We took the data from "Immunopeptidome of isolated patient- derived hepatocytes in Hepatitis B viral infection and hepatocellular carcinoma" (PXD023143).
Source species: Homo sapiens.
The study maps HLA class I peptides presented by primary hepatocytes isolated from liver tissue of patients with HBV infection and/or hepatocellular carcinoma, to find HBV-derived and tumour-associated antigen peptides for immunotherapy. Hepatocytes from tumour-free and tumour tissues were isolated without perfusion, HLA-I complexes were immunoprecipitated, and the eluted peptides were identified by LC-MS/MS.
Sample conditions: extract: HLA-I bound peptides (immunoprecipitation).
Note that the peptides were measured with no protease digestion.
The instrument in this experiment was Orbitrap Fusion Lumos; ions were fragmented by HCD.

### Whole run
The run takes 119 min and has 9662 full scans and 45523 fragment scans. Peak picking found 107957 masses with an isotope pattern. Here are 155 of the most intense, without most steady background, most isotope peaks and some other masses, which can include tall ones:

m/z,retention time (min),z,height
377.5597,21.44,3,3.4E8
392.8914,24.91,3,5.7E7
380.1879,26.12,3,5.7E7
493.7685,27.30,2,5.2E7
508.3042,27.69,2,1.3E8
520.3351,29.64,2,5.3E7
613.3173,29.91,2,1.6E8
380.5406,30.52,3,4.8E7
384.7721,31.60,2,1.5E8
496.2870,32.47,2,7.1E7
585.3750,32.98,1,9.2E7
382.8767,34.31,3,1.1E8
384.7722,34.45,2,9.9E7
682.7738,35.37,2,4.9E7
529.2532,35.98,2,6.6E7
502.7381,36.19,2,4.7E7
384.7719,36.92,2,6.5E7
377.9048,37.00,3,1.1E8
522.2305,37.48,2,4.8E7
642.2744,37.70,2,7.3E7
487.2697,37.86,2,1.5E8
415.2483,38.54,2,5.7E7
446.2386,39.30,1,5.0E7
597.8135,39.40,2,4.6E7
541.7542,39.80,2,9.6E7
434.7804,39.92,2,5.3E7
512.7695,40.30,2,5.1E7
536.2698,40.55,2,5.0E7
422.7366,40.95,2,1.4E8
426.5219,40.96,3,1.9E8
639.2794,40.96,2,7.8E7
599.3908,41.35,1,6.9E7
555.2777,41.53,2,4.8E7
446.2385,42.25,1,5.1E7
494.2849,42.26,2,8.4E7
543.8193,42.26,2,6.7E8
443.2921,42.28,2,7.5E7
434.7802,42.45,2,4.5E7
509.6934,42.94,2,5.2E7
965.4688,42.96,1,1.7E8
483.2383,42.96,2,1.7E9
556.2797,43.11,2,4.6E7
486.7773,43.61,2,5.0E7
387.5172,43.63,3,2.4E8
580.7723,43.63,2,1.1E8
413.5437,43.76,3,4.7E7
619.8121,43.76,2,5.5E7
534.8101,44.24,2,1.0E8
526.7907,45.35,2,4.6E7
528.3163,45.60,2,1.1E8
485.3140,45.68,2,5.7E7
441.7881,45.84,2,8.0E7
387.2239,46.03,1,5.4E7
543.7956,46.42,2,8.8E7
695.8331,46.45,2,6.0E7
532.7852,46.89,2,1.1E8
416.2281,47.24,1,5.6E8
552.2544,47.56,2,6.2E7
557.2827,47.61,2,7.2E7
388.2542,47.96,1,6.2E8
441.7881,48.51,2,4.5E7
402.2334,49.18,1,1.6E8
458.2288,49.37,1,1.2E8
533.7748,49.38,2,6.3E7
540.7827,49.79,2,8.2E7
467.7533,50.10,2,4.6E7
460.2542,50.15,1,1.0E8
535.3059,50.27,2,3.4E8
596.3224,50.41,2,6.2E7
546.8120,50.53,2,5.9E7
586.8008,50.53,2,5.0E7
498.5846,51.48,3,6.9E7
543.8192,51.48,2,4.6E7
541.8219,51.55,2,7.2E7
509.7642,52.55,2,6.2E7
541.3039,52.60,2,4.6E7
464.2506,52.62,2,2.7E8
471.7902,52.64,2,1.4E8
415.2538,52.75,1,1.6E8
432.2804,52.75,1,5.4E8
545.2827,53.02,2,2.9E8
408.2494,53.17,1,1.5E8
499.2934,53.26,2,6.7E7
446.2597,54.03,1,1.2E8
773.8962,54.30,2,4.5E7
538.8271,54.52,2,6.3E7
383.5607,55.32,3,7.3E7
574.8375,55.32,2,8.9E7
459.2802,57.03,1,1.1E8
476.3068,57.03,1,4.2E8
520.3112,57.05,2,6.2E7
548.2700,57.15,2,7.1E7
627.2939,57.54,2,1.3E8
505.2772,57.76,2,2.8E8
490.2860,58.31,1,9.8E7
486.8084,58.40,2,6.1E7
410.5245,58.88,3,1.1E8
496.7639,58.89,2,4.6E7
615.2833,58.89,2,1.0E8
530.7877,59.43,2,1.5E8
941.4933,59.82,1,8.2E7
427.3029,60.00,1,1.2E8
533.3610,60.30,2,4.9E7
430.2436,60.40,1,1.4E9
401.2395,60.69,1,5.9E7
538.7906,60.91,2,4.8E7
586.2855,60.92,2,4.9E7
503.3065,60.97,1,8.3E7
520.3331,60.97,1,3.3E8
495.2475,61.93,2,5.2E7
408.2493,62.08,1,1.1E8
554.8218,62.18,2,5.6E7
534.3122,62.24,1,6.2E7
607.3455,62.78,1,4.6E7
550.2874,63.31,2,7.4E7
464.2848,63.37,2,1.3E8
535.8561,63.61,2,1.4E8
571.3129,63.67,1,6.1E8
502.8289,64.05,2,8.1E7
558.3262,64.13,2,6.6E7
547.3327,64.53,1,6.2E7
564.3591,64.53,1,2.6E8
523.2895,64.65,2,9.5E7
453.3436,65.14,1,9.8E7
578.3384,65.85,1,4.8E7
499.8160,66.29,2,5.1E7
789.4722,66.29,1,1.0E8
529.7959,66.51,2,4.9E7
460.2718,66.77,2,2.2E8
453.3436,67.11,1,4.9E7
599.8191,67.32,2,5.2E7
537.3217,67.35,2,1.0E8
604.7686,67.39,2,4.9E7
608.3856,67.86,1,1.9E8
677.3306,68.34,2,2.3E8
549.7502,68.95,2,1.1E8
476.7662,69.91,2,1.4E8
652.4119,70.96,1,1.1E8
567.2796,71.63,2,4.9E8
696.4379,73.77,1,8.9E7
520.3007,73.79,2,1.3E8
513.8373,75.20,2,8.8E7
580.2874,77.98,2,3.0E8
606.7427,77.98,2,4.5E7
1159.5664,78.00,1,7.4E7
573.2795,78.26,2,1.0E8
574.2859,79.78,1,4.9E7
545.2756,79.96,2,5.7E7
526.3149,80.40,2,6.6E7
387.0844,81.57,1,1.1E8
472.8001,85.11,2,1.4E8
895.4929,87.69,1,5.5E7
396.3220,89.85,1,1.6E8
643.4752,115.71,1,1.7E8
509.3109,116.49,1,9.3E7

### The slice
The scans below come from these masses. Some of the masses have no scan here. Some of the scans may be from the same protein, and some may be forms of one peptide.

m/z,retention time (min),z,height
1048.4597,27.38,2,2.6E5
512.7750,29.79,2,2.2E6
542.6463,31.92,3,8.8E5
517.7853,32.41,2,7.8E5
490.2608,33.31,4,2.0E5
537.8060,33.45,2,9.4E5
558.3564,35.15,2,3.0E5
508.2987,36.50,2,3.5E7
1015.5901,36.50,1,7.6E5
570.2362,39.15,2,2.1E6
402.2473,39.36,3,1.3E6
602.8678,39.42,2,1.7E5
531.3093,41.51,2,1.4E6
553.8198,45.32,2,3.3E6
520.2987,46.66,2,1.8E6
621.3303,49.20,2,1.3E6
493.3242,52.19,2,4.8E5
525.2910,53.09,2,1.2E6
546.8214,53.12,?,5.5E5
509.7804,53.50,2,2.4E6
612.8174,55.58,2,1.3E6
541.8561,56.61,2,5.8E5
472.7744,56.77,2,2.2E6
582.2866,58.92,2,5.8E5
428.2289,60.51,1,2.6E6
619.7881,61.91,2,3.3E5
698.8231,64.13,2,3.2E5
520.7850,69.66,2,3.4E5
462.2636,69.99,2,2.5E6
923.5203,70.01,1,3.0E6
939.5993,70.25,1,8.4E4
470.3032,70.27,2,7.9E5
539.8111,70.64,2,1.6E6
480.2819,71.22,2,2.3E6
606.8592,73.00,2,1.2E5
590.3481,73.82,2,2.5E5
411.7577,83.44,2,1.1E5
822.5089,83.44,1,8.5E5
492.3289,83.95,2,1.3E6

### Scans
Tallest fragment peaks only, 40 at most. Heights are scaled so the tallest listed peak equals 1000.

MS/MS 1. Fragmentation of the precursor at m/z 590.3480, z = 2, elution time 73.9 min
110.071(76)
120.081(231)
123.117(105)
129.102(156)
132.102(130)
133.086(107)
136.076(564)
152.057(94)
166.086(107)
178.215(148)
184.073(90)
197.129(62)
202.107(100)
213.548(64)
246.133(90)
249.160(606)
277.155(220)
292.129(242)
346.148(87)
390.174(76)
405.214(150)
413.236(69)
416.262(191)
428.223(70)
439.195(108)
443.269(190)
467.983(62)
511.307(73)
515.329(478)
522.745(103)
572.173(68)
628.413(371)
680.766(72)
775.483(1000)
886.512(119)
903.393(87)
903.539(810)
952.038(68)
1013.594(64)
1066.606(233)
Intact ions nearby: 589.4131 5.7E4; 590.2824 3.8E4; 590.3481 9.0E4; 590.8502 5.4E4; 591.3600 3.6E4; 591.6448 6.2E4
Candidates, best first:
1. IYQFIVQRI (prob. 99%)
Labelled peaks: 132.102 y1 | 416.262 y3 | 515.329 y4 | 628.413 y5 | 775.483 y6 | 903.539 y7 | 1066.606 y8 | 277.155 b2 | 405.214 b3 | 886.512 y7-NH3 | 249.160 a2 | 292.129 YQ internal | 439.195 YQF internal | 120.081 F immonium | 136.076 Y immonium

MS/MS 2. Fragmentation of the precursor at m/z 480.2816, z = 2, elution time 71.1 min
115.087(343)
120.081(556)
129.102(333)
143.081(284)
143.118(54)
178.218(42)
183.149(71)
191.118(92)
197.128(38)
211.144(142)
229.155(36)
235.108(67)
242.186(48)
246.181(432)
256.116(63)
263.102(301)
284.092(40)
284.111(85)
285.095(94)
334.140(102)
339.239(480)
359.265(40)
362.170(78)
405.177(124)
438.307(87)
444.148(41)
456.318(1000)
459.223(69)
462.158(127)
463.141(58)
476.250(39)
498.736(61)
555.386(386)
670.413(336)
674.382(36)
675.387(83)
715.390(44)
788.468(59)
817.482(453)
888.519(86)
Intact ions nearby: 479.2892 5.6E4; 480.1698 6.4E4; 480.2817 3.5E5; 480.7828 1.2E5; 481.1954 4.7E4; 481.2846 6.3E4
Candidates, best first:
1. AAFDVPLKV (prob. 99%)
Labelled peaks: 246.181 y2 | 359.265 y3 | 456.318 y4 | 555.386 y5 | 670.413 y6 | 817.482 y7 | 888.519 y8 | 143.081 b2 | 405.177 b4 | 229.155 y2-NH3 | 438.307 y4-H2O | 115.087 a2 | 183.149 PL-CO internal | 197.128 VP internal | 211.144 PL internal | 235.108 FD-CO internal | 242.186 LK internal | 263.102 FD internal | 334.140 AFD internal | 339.239 PLK internal | 362.170 FDV internal | 459.223 FDVP internal | 120.081 F immonium

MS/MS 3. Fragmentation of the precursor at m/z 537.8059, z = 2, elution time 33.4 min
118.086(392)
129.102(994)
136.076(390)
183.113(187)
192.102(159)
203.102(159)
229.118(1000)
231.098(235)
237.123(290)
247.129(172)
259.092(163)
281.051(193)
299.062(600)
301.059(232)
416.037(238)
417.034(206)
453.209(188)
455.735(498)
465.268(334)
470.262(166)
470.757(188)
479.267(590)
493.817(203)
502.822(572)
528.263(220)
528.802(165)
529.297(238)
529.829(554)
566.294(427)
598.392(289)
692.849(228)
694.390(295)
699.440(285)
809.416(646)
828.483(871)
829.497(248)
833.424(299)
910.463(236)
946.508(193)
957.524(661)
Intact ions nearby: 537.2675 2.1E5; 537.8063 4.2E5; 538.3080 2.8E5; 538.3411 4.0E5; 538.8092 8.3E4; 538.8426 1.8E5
Candidates, best first:
1. KIKEVTEEV (prob. 99%)
Labelled peaks: 118.086 y1 | 247.129 y2 | 833.424 y7 | 946.508 y8 | 598.392 b5 | 699.440 b6 | 828.483 b7 | 957.524 b8 | 479.267 b8²⁺ | 229.118 y2-H2O | 470.262 b8-H2O²⁺ | 470.757 b8-NH3²⁺ | 528.802 precursor-H2O²⁺ | 529.297 precursor-NH3²⁺

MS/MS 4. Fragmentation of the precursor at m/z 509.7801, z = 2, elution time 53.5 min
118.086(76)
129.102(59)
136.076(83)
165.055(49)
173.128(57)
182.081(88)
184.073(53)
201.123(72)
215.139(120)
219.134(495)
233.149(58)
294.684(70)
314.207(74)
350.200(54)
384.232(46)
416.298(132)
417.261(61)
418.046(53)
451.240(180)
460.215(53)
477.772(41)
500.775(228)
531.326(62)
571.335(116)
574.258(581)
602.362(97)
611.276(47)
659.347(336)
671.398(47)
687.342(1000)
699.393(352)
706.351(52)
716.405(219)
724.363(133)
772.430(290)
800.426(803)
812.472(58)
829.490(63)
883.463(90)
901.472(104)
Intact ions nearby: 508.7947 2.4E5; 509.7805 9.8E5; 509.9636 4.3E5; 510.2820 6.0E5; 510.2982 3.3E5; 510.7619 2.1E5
Candidates, best first:
1. RSSENILTV (prob. 99%)
Labelled peaks: 118.086 y1 | 219.134 y2 | 460.215 b4 | 574.258 b5 | 687.342 b6 | 800.426 b7 | 901.472 b8 | 451.240 b8²⁺ | 201.123 y2-H2O | 314.207 y3-H2O | 883.463 b8-H2O | 659.347 a6 | 772.430 a7 | 500.775 precursor-H2O²⁺ | 215.139 LT internal

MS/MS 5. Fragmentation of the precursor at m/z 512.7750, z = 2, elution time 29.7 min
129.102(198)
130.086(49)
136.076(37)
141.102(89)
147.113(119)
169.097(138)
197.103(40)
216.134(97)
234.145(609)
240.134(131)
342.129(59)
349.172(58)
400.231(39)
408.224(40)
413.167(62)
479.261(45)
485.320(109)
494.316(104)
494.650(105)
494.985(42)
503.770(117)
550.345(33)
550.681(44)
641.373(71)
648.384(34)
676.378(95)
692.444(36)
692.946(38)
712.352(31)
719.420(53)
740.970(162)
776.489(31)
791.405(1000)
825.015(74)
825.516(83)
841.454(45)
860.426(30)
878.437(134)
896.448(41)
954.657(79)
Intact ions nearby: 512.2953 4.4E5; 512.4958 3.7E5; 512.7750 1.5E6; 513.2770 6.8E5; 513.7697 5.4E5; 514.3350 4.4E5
Candidates, best first:
1. GRVSIYDSK (prob. 99%)
Labelled peaks: 147.113 y1 | 234.145 y2 | 349.172 y3 | 712.352 y6 | 400.231 b4 | 676.378 b6 | 791.405 b7 | 878.437 b8 | 129.102 y1-H2O | 130.086 y1-NH3 | 216.134 y2-H2O | 197.103 b2-NH3 | 860.426 b8-H2O | 648.384 a6 | 503.770 precursor-H2O²⁺ | 136.076 Y immonium

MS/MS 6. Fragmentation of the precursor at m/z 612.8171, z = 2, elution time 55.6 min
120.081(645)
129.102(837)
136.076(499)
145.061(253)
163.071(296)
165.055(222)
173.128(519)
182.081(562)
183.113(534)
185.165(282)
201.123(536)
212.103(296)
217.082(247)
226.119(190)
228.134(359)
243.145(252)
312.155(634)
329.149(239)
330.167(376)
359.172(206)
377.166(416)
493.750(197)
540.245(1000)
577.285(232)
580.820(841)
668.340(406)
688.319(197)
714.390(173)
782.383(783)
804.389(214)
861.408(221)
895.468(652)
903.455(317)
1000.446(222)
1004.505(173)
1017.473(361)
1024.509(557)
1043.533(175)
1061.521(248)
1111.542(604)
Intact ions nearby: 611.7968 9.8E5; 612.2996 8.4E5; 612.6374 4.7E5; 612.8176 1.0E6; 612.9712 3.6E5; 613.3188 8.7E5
Candidates, best first:
1. LSEINKPNFY (prob. 99%)
Labelled peaks: 182.081 y1 | 329.149 y2 | 540.245 y4 | 668.340 y5 | 782.383 y6 | 895.468 y7 | 1024.509 y8 | 1111.542 y9 | 201.123 b2 | 330.167 b3 | 183.113 b2-H2O | 312.155 b3-H2O | 173.128 a2 | 212.103 PN internal | 217.082 SE internal | 228.134 IN internal | 243.145 NK internal | 359.172 PNF internal | 120.081 F immonium | 136.076 Y immonium

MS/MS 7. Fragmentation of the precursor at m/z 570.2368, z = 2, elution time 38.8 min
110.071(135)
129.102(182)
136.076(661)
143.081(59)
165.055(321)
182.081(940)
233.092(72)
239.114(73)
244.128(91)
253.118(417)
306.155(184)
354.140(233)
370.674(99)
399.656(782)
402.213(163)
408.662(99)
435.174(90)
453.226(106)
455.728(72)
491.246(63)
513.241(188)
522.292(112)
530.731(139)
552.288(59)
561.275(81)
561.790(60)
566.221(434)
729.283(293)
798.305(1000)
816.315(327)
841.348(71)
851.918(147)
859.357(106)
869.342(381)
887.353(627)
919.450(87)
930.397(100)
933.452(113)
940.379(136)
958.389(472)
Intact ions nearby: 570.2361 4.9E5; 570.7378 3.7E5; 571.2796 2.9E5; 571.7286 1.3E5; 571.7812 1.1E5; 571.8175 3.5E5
Candidates, best first:
1. HTDPDYSAAY (prob. 99%)
Labelled peaks: 182.081 y1 | 253.118 y2 | 239.114 b2 | 354.140 b3 | 566.221 b5 | 729.283 b6 | 816.315 b7 | 408.662 b7²⁺ | 887.353 b8 | 958.389 b9 | 798.305 b7-H2O | 399.656 b7-H2O²⁺ | 869.342 b8-H2O | 435.174 b8-H2O²⁺ | 940.379 b9-H2O | 859.357 a8 | 930.397 a9 | 143.081 AA internal | 110.071 H immonium | 136.076 Y immonium

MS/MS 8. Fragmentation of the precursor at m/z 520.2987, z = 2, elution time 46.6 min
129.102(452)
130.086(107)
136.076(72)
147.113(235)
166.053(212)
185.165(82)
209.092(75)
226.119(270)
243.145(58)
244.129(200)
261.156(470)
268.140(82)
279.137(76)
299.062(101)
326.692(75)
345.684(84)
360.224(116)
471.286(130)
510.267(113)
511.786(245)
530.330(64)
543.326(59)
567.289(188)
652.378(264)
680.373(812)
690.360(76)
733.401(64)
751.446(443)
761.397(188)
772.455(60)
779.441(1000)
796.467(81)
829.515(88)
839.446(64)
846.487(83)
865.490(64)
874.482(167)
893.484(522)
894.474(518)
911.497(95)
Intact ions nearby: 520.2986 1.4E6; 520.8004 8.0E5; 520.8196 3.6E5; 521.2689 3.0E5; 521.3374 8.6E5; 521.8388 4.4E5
Candidates, best first:
1. (pyro)-QRLEGIVNK (prob. 99%)
Labelled peaks: 147.113 y1 | 261.156 y2 | 360.224 y3 | 530.330 y5 | 772.455 y7 | 268.140 b2 | 510.267 b4 | 567.289 b5 | 680.373 b6 | 779.441 b7 | 893.484 b8 | 129.102 y1-H2O | 130.086 y1-NH3 | 243.145 y2-H2O | 244.129 y2-NH3 | 652.378 a6 | 751.446 a7 | 865.490 a8 | 511.786 precursor-NH3²⁺

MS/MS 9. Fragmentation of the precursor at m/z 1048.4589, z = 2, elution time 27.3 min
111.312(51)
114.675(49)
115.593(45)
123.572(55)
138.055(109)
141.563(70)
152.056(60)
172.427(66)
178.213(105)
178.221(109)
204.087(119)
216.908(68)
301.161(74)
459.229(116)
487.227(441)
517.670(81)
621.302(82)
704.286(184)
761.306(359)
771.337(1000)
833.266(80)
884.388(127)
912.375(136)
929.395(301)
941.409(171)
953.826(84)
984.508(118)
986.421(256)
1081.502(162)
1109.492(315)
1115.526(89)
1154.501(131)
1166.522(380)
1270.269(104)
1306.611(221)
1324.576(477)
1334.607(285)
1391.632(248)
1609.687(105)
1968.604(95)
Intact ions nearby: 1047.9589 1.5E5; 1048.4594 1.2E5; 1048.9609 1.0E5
Candidates, best first: none found

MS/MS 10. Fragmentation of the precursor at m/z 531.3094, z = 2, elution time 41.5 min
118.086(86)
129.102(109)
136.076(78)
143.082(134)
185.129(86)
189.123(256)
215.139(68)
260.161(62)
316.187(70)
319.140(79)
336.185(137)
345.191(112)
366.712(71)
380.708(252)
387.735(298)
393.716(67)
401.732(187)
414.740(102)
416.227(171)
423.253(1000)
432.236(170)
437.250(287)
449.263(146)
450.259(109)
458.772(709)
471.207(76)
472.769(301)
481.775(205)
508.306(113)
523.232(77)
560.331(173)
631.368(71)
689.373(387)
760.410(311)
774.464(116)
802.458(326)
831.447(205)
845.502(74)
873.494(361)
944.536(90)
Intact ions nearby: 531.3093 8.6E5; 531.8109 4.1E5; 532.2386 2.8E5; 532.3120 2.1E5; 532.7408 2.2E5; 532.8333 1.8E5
Candidates, best first:
1. RQFKEIAAV (prob. 99%)
Labelled peaks: 118.086 y1 | 189.123 y2 | 260.161 y3 | 432.236 b3 | 560.331 b4 | 689.373 b5 | 345.191 b5²⁺ | 802.458 b6 | 401.732 b6²⁺ | 873.494 b7 | 437.250 b7²⁺ | 944.536 b8 | 472.769 b8²⁺ | 336.185 b5-H2O²⁺ | 774.464 a6 | 845.502 a7 | 143.082 AA internal | 185.129 IA internal

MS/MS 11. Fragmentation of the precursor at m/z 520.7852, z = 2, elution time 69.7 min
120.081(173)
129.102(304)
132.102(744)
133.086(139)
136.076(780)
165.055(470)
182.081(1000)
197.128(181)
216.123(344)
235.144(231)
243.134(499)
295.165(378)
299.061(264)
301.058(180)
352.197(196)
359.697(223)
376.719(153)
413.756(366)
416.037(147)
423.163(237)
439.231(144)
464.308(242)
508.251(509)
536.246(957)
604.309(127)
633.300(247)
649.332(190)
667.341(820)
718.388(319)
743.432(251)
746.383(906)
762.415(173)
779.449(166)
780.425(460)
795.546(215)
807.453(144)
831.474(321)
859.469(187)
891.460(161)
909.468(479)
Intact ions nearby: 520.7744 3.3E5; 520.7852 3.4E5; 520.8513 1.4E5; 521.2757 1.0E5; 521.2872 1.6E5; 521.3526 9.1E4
Candidates, best first:
1. TLHSIDLEI (prob. 95%)
Labelled peaks: 132.102 y1 | 352.197 b3 | 439.231 b4 | 667.341 b6 | 780.425 b7 | 909.468 b8 | 243.134 y2-H2O | 197.128 b2-H2O | 649.332 b6-H2O | 762.415 b7-H2O | 891.460 b8-H2O

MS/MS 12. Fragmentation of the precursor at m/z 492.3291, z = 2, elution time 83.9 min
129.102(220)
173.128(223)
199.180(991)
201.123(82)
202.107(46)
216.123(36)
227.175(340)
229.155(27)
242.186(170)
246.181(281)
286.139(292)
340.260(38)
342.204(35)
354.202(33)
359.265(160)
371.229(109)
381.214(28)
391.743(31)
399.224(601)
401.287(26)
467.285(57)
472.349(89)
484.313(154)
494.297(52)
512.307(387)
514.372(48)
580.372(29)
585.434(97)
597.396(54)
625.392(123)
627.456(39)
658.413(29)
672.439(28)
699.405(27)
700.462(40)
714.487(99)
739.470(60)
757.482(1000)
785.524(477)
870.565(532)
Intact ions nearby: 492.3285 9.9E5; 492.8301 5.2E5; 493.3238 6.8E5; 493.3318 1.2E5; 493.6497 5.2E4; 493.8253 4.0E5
Candidates, best first:
1. ILGDILLKV (prob. 99%)
Labelled peaks: 246.181 y2 | 359.265 y3 | 472.349 y4 | 585.434 y5 | 700.462 y6 | 757.482 y7 | 870.565 y8 | 227.175 b2 | 399.224 b4 | 512.307 b5 | 625.392 b6 | 229.155 y2-NH3 | 739.470 y7-H2O | 381.214 b4-H2O | 494.297 b5-H2O | 199.180 a2 | 371.229 a4 | 484.313 a5 | 597.396 a6 | 242.186 LK internal | 286.139 LGD internal | 340.260 ILL internal | 342.204 DIL internal
Likely also present: TVASLLLRI (2+), giving 201.123 b2 | 401.287 y3 | 514.372 y4 | 627.456 y5 | 714.487 y6 | 785.524 y7

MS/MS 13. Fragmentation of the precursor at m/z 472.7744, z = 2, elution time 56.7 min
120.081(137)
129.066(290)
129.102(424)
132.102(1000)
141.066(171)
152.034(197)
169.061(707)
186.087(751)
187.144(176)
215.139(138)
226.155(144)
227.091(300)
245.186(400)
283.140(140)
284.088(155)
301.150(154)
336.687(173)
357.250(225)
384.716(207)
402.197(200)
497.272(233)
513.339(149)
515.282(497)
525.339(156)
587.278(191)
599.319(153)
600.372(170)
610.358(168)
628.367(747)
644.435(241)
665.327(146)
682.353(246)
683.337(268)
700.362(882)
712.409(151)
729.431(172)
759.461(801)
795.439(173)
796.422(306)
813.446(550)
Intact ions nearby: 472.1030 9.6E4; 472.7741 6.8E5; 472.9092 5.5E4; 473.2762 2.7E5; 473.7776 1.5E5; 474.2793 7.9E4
Candidates, best first:
1. GQDGKTLLI (prob. 99%)
Labelled peaks: 132.102 y1 | 245.186 y2 | 644.435 y6 | 759.461 y7 | 186.087 b2 | 587.278 b6 | 700.362 b7 | 813.446 b8 | 169.061 b2-NH3 | 284.088 b3-NH3 | 682.353 b7-H2O | 683.337 b7-NH3 | 795.439 b8-H2O | 796.422 b8-NH3 | 187.144 TL-CO internal | 215.139 TL internal | 301.150 DGK internal | 402.197 DGKT internal

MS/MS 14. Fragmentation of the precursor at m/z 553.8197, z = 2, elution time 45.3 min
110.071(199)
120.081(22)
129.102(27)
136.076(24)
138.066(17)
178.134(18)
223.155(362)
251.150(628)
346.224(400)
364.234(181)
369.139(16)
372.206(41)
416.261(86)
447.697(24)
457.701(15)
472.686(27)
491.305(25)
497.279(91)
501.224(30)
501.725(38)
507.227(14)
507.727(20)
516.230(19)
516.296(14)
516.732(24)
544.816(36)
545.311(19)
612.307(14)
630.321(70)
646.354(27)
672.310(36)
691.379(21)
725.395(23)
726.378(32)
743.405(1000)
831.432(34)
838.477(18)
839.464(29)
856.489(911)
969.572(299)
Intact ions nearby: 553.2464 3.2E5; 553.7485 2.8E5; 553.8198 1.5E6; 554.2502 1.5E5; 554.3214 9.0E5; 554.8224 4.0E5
Candidates, best first:
1. HLLPTEQRI (prob. 99%)
Labelled peaks: 416.261 y3 | 646.354 y5 | 743.405 y6 | 372.206 y6²⁺ | 856.489 y7 | 969.572 y8 | 251.150 b2 | 364.234 b3 | 691.379 b6 | 725.395 y6-H2O | 726.378 y6-NH3 | 838.477 y7-H2O | 839.464 y7-NH3 | 346.224 b3-H2O | 223.155 a2 | 544.816 precursor-H2O²⁺ | 612.307 PTEQR internal | 110.071 H immonium

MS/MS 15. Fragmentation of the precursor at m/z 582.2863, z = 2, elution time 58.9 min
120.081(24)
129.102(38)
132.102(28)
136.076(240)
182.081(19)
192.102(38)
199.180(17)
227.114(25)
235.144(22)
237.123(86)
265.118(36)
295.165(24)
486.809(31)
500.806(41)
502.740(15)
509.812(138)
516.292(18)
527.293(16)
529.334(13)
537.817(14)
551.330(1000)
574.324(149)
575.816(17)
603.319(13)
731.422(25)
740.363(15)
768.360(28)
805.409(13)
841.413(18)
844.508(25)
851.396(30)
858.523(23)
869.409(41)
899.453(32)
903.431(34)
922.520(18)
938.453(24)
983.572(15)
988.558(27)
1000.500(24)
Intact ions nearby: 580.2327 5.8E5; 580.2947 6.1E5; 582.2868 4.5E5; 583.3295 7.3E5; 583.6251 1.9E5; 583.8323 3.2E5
Candidates, best first:
1. YTDKIM(ox)TYL (prob. 99%)
Labelled peaks: 132.102 y1 | 295.165 y2 | 899.453 y7 | 1000.500 y8 | 265.118 b2 | 768.360 b6 | 869.409 b7 | 603.319 b5-H2O | 805.409 b7-CH4SO | 851.396 b7-H2O | 237.123 a2 | 740.363 a6 | 841.413 a7 | 136.076 Y immonium

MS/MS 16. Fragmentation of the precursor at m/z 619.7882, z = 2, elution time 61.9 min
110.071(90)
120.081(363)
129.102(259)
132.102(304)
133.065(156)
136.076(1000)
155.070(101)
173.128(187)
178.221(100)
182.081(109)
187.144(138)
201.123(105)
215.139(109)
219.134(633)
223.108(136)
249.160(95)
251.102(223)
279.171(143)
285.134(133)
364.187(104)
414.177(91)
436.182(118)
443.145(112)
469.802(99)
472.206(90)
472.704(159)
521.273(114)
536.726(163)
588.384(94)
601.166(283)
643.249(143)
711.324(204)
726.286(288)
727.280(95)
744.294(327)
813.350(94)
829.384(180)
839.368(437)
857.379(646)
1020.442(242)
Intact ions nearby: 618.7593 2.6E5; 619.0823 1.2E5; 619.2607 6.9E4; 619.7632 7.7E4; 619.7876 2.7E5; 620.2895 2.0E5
Candidates, best first:
1. FHENDTIYSL (prob. 99%)
Labelled peaks: 132.102 y1 | 219.134 y2 | 285.134 b2 | 414.177 b3 | 643.249 b5 | 744.294 b6 | 857.379 b7 | 1020.442 b8 | 201.123 y2-H2O | 364.187 y3-H2O | 726.286 b6-H2O | 839.368 b7-H2O | 829.384 a7 | 187.144 TI-CO internal | 215.139 TI internal | 223.108 YS-CO internal | 251.102 YS internal | 110.071 H immonium | 120.081 F immonium | 136.076 Y immonium

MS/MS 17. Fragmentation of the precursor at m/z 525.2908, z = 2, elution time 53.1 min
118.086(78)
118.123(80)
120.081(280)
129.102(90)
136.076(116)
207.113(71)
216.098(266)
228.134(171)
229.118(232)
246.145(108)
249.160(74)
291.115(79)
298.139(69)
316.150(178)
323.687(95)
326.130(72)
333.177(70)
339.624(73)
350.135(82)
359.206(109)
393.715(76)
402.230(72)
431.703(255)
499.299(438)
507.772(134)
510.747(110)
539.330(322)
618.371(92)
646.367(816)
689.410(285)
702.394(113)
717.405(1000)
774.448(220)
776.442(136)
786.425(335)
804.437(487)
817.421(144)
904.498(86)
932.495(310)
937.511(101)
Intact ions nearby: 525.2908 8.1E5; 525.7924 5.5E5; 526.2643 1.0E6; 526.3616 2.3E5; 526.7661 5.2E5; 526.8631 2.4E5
Candidates, best first:
1. RQTLFASQV (prob. 99%)
Labelled peaks: 118.086 y1 | 246.145 y2 | 333.177 y3 | 499.299 b4 | 646.367 b5 | 323.687 b5²⁺ | 717.405 b6 | 359.206 b6²⁺ | 804.437 b7 | 932.495 b8 | 228.134 y2-H2O | 229.118 y2-NH3 | 316.150 y3-NH3 | 786.425 b7-H2O | 393.715 b7-H2O²⁺ | 618.371 a5 | 689.410 a6 | 776.442 a7 | 904.498 a8 | 216.098 SQ internal | 120.081 F immonium
Likely also present: FSDYPPLGR (2+), giving 350.135 b3 | 539.330 y5 | 702.394 y6 | 817.421 y7

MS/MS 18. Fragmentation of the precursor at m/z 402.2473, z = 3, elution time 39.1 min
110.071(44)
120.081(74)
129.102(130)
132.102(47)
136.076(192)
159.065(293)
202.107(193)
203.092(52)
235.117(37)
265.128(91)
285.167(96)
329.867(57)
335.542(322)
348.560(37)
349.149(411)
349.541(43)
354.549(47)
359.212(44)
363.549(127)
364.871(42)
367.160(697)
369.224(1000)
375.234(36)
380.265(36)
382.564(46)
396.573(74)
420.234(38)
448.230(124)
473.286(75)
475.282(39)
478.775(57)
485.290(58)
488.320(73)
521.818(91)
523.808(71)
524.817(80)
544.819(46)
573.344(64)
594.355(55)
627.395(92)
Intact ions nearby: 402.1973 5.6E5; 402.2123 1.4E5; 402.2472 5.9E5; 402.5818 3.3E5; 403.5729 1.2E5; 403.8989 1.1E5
Candidates, best first:
1. RQYLRIRTV (prob. 98%)
Labelled peaks: 375.234 y3 | 488.320 y4 | 524.817 y8²⁺ | 285.167 b2 | 448.230 b3 | 359.212 b5²⁺ | 627.395 y5-NH3 | 485.290 b7-NH3²⁺ | 420.234 a3 | 396.573 precursor-NH3³⁺ | 136.076 Y immonium

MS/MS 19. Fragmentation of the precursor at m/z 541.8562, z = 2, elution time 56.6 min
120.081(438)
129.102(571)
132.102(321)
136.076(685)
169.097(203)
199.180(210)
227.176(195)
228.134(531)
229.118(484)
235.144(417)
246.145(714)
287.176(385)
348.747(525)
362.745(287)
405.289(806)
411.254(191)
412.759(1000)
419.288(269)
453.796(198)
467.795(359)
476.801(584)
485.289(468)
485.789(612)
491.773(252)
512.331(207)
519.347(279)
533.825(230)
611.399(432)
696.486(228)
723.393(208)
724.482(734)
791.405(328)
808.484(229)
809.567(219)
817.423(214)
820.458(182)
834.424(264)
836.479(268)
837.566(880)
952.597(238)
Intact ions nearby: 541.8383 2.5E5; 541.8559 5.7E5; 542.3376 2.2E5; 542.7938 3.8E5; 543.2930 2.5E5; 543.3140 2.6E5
Candidates, best first:
1. RQVKVILNI (prob. 90%)
2. NRLKVLILN (prob. 10%)
Labelled peaks under the best match: 132.102 y1 | 246.145 y2 | 512.331 b4 | 611.399 b5 | 724.482 b6 | 362.745 b6²⁺ | 837.566 b7 | 419.288 b7²⁺ | 228.134 y2-H2O | 229.118 y2-NH3 | 467.795 b8-NH3²⁺ | 696.486 a6 | 809.567 a7

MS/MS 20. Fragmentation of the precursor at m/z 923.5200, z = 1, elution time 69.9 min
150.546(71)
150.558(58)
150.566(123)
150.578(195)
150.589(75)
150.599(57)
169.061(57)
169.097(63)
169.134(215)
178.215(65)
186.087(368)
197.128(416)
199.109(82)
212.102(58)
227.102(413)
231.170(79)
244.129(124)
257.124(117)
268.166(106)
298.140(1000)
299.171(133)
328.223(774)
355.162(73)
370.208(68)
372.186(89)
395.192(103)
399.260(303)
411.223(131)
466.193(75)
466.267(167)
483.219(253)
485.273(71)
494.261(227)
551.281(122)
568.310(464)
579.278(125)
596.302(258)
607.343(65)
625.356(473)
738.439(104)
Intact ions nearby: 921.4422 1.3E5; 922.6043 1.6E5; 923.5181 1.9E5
Candidates, best first:
1. GQLPEAPVI (prob. 99%)
Labelled peaks: 231.170 y2 | 328.223 y3 | 399.260 y4 | 625.356 y6 | 738.439 y7 | 186.087 b2 | 299.171 b3 | 596.302 b6 | 607.343 y6-H2O | 579.278 b6-NH3 | 568.310 a6 | 268.166 APV internal | 298.140 PEA internal | 395.192 PEAP internal | 411.223 LPEA internal | 494.261 PEAPV internal

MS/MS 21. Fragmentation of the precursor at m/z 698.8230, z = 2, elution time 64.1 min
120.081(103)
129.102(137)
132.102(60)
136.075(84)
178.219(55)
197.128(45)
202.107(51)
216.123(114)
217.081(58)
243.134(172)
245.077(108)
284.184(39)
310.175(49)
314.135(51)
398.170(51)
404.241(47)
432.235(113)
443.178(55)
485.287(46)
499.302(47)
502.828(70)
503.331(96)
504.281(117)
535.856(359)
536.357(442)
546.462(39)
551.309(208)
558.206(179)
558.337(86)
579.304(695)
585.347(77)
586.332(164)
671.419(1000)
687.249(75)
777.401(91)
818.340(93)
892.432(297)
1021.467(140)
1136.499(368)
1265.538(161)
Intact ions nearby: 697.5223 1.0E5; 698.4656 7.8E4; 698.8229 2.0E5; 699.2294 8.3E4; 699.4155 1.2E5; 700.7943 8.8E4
Candidates, best first:
1. RQFFPTDEDEI (prob. 99%)
Labelled peaks: 132.102 y1 | 818.340 y7 | 432.235 b3 | 579.304 b4 | 777.401 b6 | 892.432 b7 | 1021.467 b8 | 1136.499 b9 | 1265.538 b10 | 243.134 y2-H2O | 404.241 a3 | 551.309 a4 | 314.135 PTD internal | 443.178 PTDE internal | 558.206 PTDED internal | 687.249 PTDEDE internal | 120.081 F immonium

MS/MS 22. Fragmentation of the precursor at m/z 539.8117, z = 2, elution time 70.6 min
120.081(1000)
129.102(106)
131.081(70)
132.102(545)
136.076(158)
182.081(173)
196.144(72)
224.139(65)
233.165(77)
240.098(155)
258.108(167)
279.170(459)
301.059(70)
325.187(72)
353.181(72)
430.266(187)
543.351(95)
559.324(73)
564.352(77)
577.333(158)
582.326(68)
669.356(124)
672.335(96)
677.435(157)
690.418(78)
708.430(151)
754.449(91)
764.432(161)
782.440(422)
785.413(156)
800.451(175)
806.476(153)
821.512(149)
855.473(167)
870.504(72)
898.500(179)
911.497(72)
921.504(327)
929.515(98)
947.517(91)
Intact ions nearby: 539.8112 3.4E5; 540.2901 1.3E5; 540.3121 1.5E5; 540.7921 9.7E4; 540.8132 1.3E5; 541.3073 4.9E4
Candidates, best first:
1. EQIKTSLFI (prob. 99%)
Labelled peaks: 132.102 y1 | 279.170 y2 | 708.430 y6 | 821.512 y7 | 258.108 b2 | 800.451 b7 | 947.517 b8 | 690.418 y6-H2O | 240.098 b2-H2O | 353.181 b3-H2O | 582.326 b5-H2O | 669.356 b6-H2O | 782.440 b7-H2O | 929.515 b8-H2O | 430.266 IKTS internal | 120.081 F immonium
Likely also present: GTDELRLLY (2+), giving 182.081 y1 | 564.352 y4 | 672.335 b6 | 677.435 y5 | 785.413 b7 | 806.476 y6 | 898.500 b8 | 921.504 y7

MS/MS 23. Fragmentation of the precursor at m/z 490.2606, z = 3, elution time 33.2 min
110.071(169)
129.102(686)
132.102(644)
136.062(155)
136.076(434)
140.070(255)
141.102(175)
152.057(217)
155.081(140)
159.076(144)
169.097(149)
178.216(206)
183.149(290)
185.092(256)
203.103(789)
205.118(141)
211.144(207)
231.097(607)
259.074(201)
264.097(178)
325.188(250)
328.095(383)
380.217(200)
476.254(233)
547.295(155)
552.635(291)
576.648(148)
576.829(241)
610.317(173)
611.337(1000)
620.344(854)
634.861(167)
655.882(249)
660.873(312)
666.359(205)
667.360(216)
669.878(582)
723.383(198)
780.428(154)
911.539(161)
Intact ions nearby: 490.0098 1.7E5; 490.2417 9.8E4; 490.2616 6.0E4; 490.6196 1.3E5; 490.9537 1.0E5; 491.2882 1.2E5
Candidates, best first: no reliable match

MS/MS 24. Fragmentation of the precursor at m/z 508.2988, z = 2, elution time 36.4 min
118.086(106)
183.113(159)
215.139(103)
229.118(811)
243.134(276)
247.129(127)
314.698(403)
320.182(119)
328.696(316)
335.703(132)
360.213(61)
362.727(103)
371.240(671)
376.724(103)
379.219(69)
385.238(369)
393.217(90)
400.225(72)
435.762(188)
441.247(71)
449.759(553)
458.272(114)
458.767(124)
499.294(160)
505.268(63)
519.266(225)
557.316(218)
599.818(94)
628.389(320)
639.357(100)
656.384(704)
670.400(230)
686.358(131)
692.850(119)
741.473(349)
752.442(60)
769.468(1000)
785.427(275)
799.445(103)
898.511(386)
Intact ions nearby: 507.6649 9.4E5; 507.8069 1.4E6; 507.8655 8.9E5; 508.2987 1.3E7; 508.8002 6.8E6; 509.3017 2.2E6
Candidates, best first:
1. KRSGQVLEV (prob. 99%)
Labelled peaks: 118.086 y1 | 247.129 y2 | 360.213 y3 | 557.316 b5 | 656.384 b6 | 328.696 b6²⁺ | 769.468 b7 | 385.238 b7²⁺ | 898.511 b8 | 449.759 b8²⁺ | 229.118 y2-H2O | 639.357 b6-NH3 | 320.182 b6-NH3²⁺ | 752.442 b7-NH3 | 376.724 b7-NH3²⁺ | 441.247 b8-NH3²⁺ | 628.389 a6 | 741.473 a7 | 499.294 precursor-H2O²⁺ | 215.139 LE-CO internal | 243.134 LE internal

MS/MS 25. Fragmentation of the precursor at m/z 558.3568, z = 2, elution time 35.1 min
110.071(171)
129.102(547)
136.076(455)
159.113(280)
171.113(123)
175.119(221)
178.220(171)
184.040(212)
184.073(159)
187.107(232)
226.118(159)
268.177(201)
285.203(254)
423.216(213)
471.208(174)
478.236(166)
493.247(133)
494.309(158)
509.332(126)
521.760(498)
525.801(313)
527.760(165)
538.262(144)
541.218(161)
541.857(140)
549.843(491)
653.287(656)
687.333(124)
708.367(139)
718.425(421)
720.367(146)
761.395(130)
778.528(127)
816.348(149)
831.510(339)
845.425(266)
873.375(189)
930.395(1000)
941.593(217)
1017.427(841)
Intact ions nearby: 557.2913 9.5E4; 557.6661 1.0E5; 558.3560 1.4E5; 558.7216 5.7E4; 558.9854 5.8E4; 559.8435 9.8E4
Candidates, best first:
1. KRIPAVIYR (prob. 99%)
Labelled peaks: 175.119 y1 | 718.425 y6 | 831.510 y7 | 494.309 y8²⁺ | 285.203 b2 | 778.528 b7 | 941.593 b8 | 268.177 b2-NH3 | 549.843 precursor-NH3²⁺ | 136.076 Y immonium

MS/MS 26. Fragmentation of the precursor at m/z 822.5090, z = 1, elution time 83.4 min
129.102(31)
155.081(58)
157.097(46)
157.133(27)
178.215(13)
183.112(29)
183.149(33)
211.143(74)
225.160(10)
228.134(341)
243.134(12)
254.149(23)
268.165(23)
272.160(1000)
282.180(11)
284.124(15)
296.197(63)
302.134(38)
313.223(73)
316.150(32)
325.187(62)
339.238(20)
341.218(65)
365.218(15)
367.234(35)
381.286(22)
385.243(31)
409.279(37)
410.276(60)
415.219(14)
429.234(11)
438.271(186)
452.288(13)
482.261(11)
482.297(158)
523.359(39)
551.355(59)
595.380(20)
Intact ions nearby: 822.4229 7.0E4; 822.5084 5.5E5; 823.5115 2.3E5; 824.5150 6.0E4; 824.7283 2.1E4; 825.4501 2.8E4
Candidates, best first:
1. GVAIPLPGV (prob. 99%)
Labelled peaks: 272.160 y3 | 385.243 y4 | 482.297 y5 | 595.380 y6 | 157.097 b2 | 228.134 b3 | 341.218 b4 | 438.271 b5 | 551.355 b6 | 254.149 y3-H2O | 367.234 y4-H2O | 129.102 a2 | 313.223 a4 | 410.276 a5 | 523.359 a6 | 155.081 PG internal | 183.149 IP-CO internal | 211.143 IP internal | 268.165 LPG internal | 282.180 AIP internal | 365.218 PLPG internal

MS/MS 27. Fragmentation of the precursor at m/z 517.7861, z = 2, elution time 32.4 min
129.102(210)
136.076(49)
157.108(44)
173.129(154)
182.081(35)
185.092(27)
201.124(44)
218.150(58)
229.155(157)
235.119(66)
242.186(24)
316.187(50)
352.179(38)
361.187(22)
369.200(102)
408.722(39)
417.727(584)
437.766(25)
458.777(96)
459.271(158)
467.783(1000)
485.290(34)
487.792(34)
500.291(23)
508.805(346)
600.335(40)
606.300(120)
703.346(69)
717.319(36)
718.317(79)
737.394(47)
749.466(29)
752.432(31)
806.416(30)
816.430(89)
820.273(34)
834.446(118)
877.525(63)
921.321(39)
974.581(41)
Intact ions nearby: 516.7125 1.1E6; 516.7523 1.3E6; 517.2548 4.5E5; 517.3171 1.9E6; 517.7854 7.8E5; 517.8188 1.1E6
Candidates, best first:
1. SLPHENKPL (prob. 99%)
Labelled peaks: 229.155 y2 | 600.335 y5 | 737.394 y6 | 369.200 y6²⁺ | 834.446 y7 | 417.727 y7²⁺ | 201.124 b2 | 806.416 b7 | 816.430 y7-H2O | 408.722 y7-H2O²⁺ | 173.129 a2 | 606.300 PHENK internal

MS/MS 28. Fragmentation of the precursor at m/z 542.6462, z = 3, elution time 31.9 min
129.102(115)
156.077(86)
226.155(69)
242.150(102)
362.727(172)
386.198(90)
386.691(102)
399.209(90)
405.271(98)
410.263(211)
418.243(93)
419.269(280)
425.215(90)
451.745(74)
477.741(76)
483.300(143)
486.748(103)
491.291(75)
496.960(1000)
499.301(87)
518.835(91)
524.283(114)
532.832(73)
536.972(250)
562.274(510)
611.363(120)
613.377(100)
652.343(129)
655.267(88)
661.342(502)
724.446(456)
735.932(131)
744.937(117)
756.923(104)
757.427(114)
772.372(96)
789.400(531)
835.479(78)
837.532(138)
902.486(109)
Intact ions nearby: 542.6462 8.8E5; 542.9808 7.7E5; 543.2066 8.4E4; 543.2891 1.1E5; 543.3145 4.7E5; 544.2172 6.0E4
Candidates, best first: unknown

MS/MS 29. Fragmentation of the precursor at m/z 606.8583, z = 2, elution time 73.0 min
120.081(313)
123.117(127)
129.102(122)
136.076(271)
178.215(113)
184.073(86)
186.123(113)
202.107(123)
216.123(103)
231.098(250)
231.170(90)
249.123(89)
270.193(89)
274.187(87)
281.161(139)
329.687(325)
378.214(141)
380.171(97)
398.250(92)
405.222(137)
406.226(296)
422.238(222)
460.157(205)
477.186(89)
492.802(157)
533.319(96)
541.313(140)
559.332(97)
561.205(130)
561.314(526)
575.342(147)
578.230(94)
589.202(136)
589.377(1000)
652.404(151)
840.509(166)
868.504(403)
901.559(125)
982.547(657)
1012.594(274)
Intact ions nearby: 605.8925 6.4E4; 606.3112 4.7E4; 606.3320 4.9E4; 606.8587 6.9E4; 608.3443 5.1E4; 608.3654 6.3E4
Candidates, best first:
1. RQIYPPINVL (prob. 98%)
Labelled peaks: 231.170 y2 | 652.404 y6 | 398.250 b3 | 561.314 b4 | 329.687 b5²⁺ | 378.214 b6²⁺ | 868.504 b7 | 982.547 b8 | 541.313 b9²⁺ | 533.319 a4 | 840.509 a7 | 422.238 PPIN internal | 136.076 Y immonium

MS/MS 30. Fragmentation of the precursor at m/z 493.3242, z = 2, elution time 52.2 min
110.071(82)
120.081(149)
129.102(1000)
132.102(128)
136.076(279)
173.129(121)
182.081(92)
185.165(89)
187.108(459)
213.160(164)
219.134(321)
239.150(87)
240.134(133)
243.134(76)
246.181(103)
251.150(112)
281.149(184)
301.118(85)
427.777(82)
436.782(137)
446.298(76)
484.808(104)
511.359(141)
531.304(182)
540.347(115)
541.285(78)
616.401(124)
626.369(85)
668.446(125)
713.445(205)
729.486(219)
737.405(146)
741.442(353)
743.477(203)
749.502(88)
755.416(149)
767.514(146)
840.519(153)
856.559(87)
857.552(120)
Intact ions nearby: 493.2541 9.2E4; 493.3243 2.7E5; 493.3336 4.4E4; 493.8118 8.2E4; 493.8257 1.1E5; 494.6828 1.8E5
Candidates, best first:
1. KAGIIKGVTV (prob. 90%)
Labelled peaks: 219.134 y2 | 616.401 y6 | 729.486 y7 | 857.552 y9 | 668.446 b7 | 767.514 b8 | 840.519 y9-NH3 | 239.150 b3-H2O | 240.134 b3-NH3 | 749.502 b8-H2O | 484.808 precursor-NH3²⁺

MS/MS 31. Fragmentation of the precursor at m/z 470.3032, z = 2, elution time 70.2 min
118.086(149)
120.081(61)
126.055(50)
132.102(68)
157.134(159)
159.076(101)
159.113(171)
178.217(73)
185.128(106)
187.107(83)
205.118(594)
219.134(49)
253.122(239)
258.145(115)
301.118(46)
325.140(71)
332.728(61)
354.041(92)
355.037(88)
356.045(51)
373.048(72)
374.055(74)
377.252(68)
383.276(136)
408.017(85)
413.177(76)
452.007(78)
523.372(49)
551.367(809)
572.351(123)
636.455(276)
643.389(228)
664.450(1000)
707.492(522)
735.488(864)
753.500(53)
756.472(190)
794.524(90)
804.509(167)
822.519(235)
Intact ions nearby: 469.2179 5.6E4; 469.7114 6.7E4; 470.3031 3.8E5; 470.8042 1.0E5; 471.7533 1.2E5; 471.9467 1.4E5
Candidates, best first:
1. RLLPALASV (prob. 99%)
Labelled peaks: 118.086 y1 | 205.118 y2 | 383.276 b3 | 551.367 b5 | 664.450 b6 | 332.728 b6²⁺ | 735.488 b7 | 822.519 b8 | 187.107 y2-H2O | 258.145 y3-H2O | 804.509 b8-H2O | 523.372 a5 | 636.455 a6 | 707.492 a7 | 794.524 a8 | 157.134 AL-CO internal | 159.076 AS internal | 185.128 AL internal

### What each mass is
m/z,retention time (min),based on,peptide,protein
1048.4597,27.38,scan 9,unlabelled,-
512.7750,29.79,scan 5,GRVSIYDSK,ADAR
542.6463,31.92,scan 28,unlabelled,-
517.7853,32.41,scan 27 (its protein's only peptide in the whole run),SLPHENKPL,CSTB (rests on one peptide)
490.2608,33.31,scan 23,unlabelled,-
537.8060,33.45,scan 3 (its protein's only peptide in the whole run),KIKEVTEEV,MFN1 (rests on one peptide)
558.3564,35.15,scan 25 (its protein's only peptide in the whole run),KRIPAVIYR,MTMR3 (rests on one peptide)
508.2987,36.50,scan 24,KRSGQVLEV,ATP6V1B2
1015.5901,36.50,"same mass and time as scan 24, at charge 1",KRSGQVLEV,ATP6V1B2
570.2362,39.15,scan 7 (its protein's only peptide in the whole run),HTDPDYSAAY,ENOSF1 (rests on one peptide)
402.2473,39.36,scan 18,RQYLRIRTV,ACY1
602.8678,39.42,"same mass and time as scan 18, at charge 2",RQYLRIRTV,ACY1
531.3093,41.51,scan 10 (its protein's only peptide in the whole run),RQFKEIAAV,COMMD6 (rests on one peptide)
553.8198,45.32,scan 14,HLLPTEQRI,KLHL2
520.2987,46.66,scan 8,(pyro)-QRLEGIVNK,PSMD1
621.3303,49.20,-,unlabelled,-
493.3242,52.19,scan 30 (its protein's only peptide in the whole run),KAGIIKGVTV,TRAPPC13 (rests on one peptide)
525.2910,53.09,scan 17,RQTLFASQV,NT5C2
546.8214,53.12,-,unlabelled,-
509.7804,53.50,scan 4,RSSENILTV,DNTTIP2
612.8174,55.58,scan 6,LSEINKPNFY,DNTTIP2
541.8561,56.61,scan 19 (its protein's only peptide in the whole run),RQVKVILNI,SLC5A3 (rests on one peptide)
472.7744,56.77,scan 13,GQDGKTLLI,AKAP11
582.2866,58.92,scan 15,YTDKIM(ox)TYL,NT5C2
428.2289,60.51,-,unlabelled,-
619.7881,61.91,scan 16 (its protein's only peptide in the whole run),FHENDTIYSL,CYP4A22 (rests on one peptide)
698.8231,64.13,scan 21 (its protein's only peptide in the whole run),RQFFPTDEDEI,P4HA2 (rests on one peptide)
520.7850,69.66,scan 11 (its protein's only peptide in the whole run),TLHSIDLEI,ABCC5 (rests on one peptide)
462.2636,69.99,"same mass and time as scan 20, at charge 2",GQLPEAPVI,ADAR
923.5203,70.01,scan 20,GQLPEAPVI,ADAR
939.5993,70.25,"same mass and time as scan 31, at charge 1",RLLPALASV,ACY1
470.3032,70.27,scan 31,RLLPALASV,ACY1
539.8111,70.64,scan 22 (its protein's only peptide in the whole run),EQIKTSLFI,NUFIP2 (rests on one peptide)
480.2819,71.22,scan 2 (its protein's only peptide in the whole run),AAFDVPLKV,BTD (rests on one peptide)
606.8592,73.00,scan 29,RQIYPPINVL,ATP6V1B2 (or a close relative)
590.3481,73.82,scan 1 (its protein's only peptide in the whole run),IYQFIVQRI,SLC36A1 (rests on one peptide)
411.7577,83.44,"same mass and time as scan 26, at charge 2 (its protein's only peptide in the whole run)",GVAIPLPGV,PWP2 (rests on one peptide)
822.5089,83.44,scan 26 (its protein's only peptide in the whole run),GVAIPLPGV,PWP2 (rests on one peptide)
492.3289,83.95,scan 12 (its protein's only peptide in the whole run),ILGDILLKV,KDM8 (rests on one peptide)

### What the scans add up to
- Scans 4 and 6: 2 peptides of Deoxynucleotidyltransferase terminal-interacting protein 2 (DNTTIP2, Q5QJE6). These scans cover residues 252-261 and 272-280 of its 756 residues.
- Scans 5 and 20: 2 peptides of Double-stranded RNA-specific adenosine deaminase (ADAR, P55265). These scans cover residues 49-57 and 1107-1115 of its 1226 residues.
- Scans 15 and 17: 2 peptides of Cytosolic purine 5'-nucleotidase (NT5C2, P49902). These scans cover residues 255-263 and 446-454 of its 561 residues.
- Scans 18 and 31: 2 peptides of Aminoacylase-1 (ACY1, Q03154). These scans cover residues 17-25 and 393-401 of its 408 residues.
- Scans 24 and 29: 2 peptides of V-type proton ATPase subunit B, brain isoform (ATP6V1B2, P21281). These scans cover residues 81-89 and 386-395 of its 511 residues. 1 of the peptides could also come from a close relative.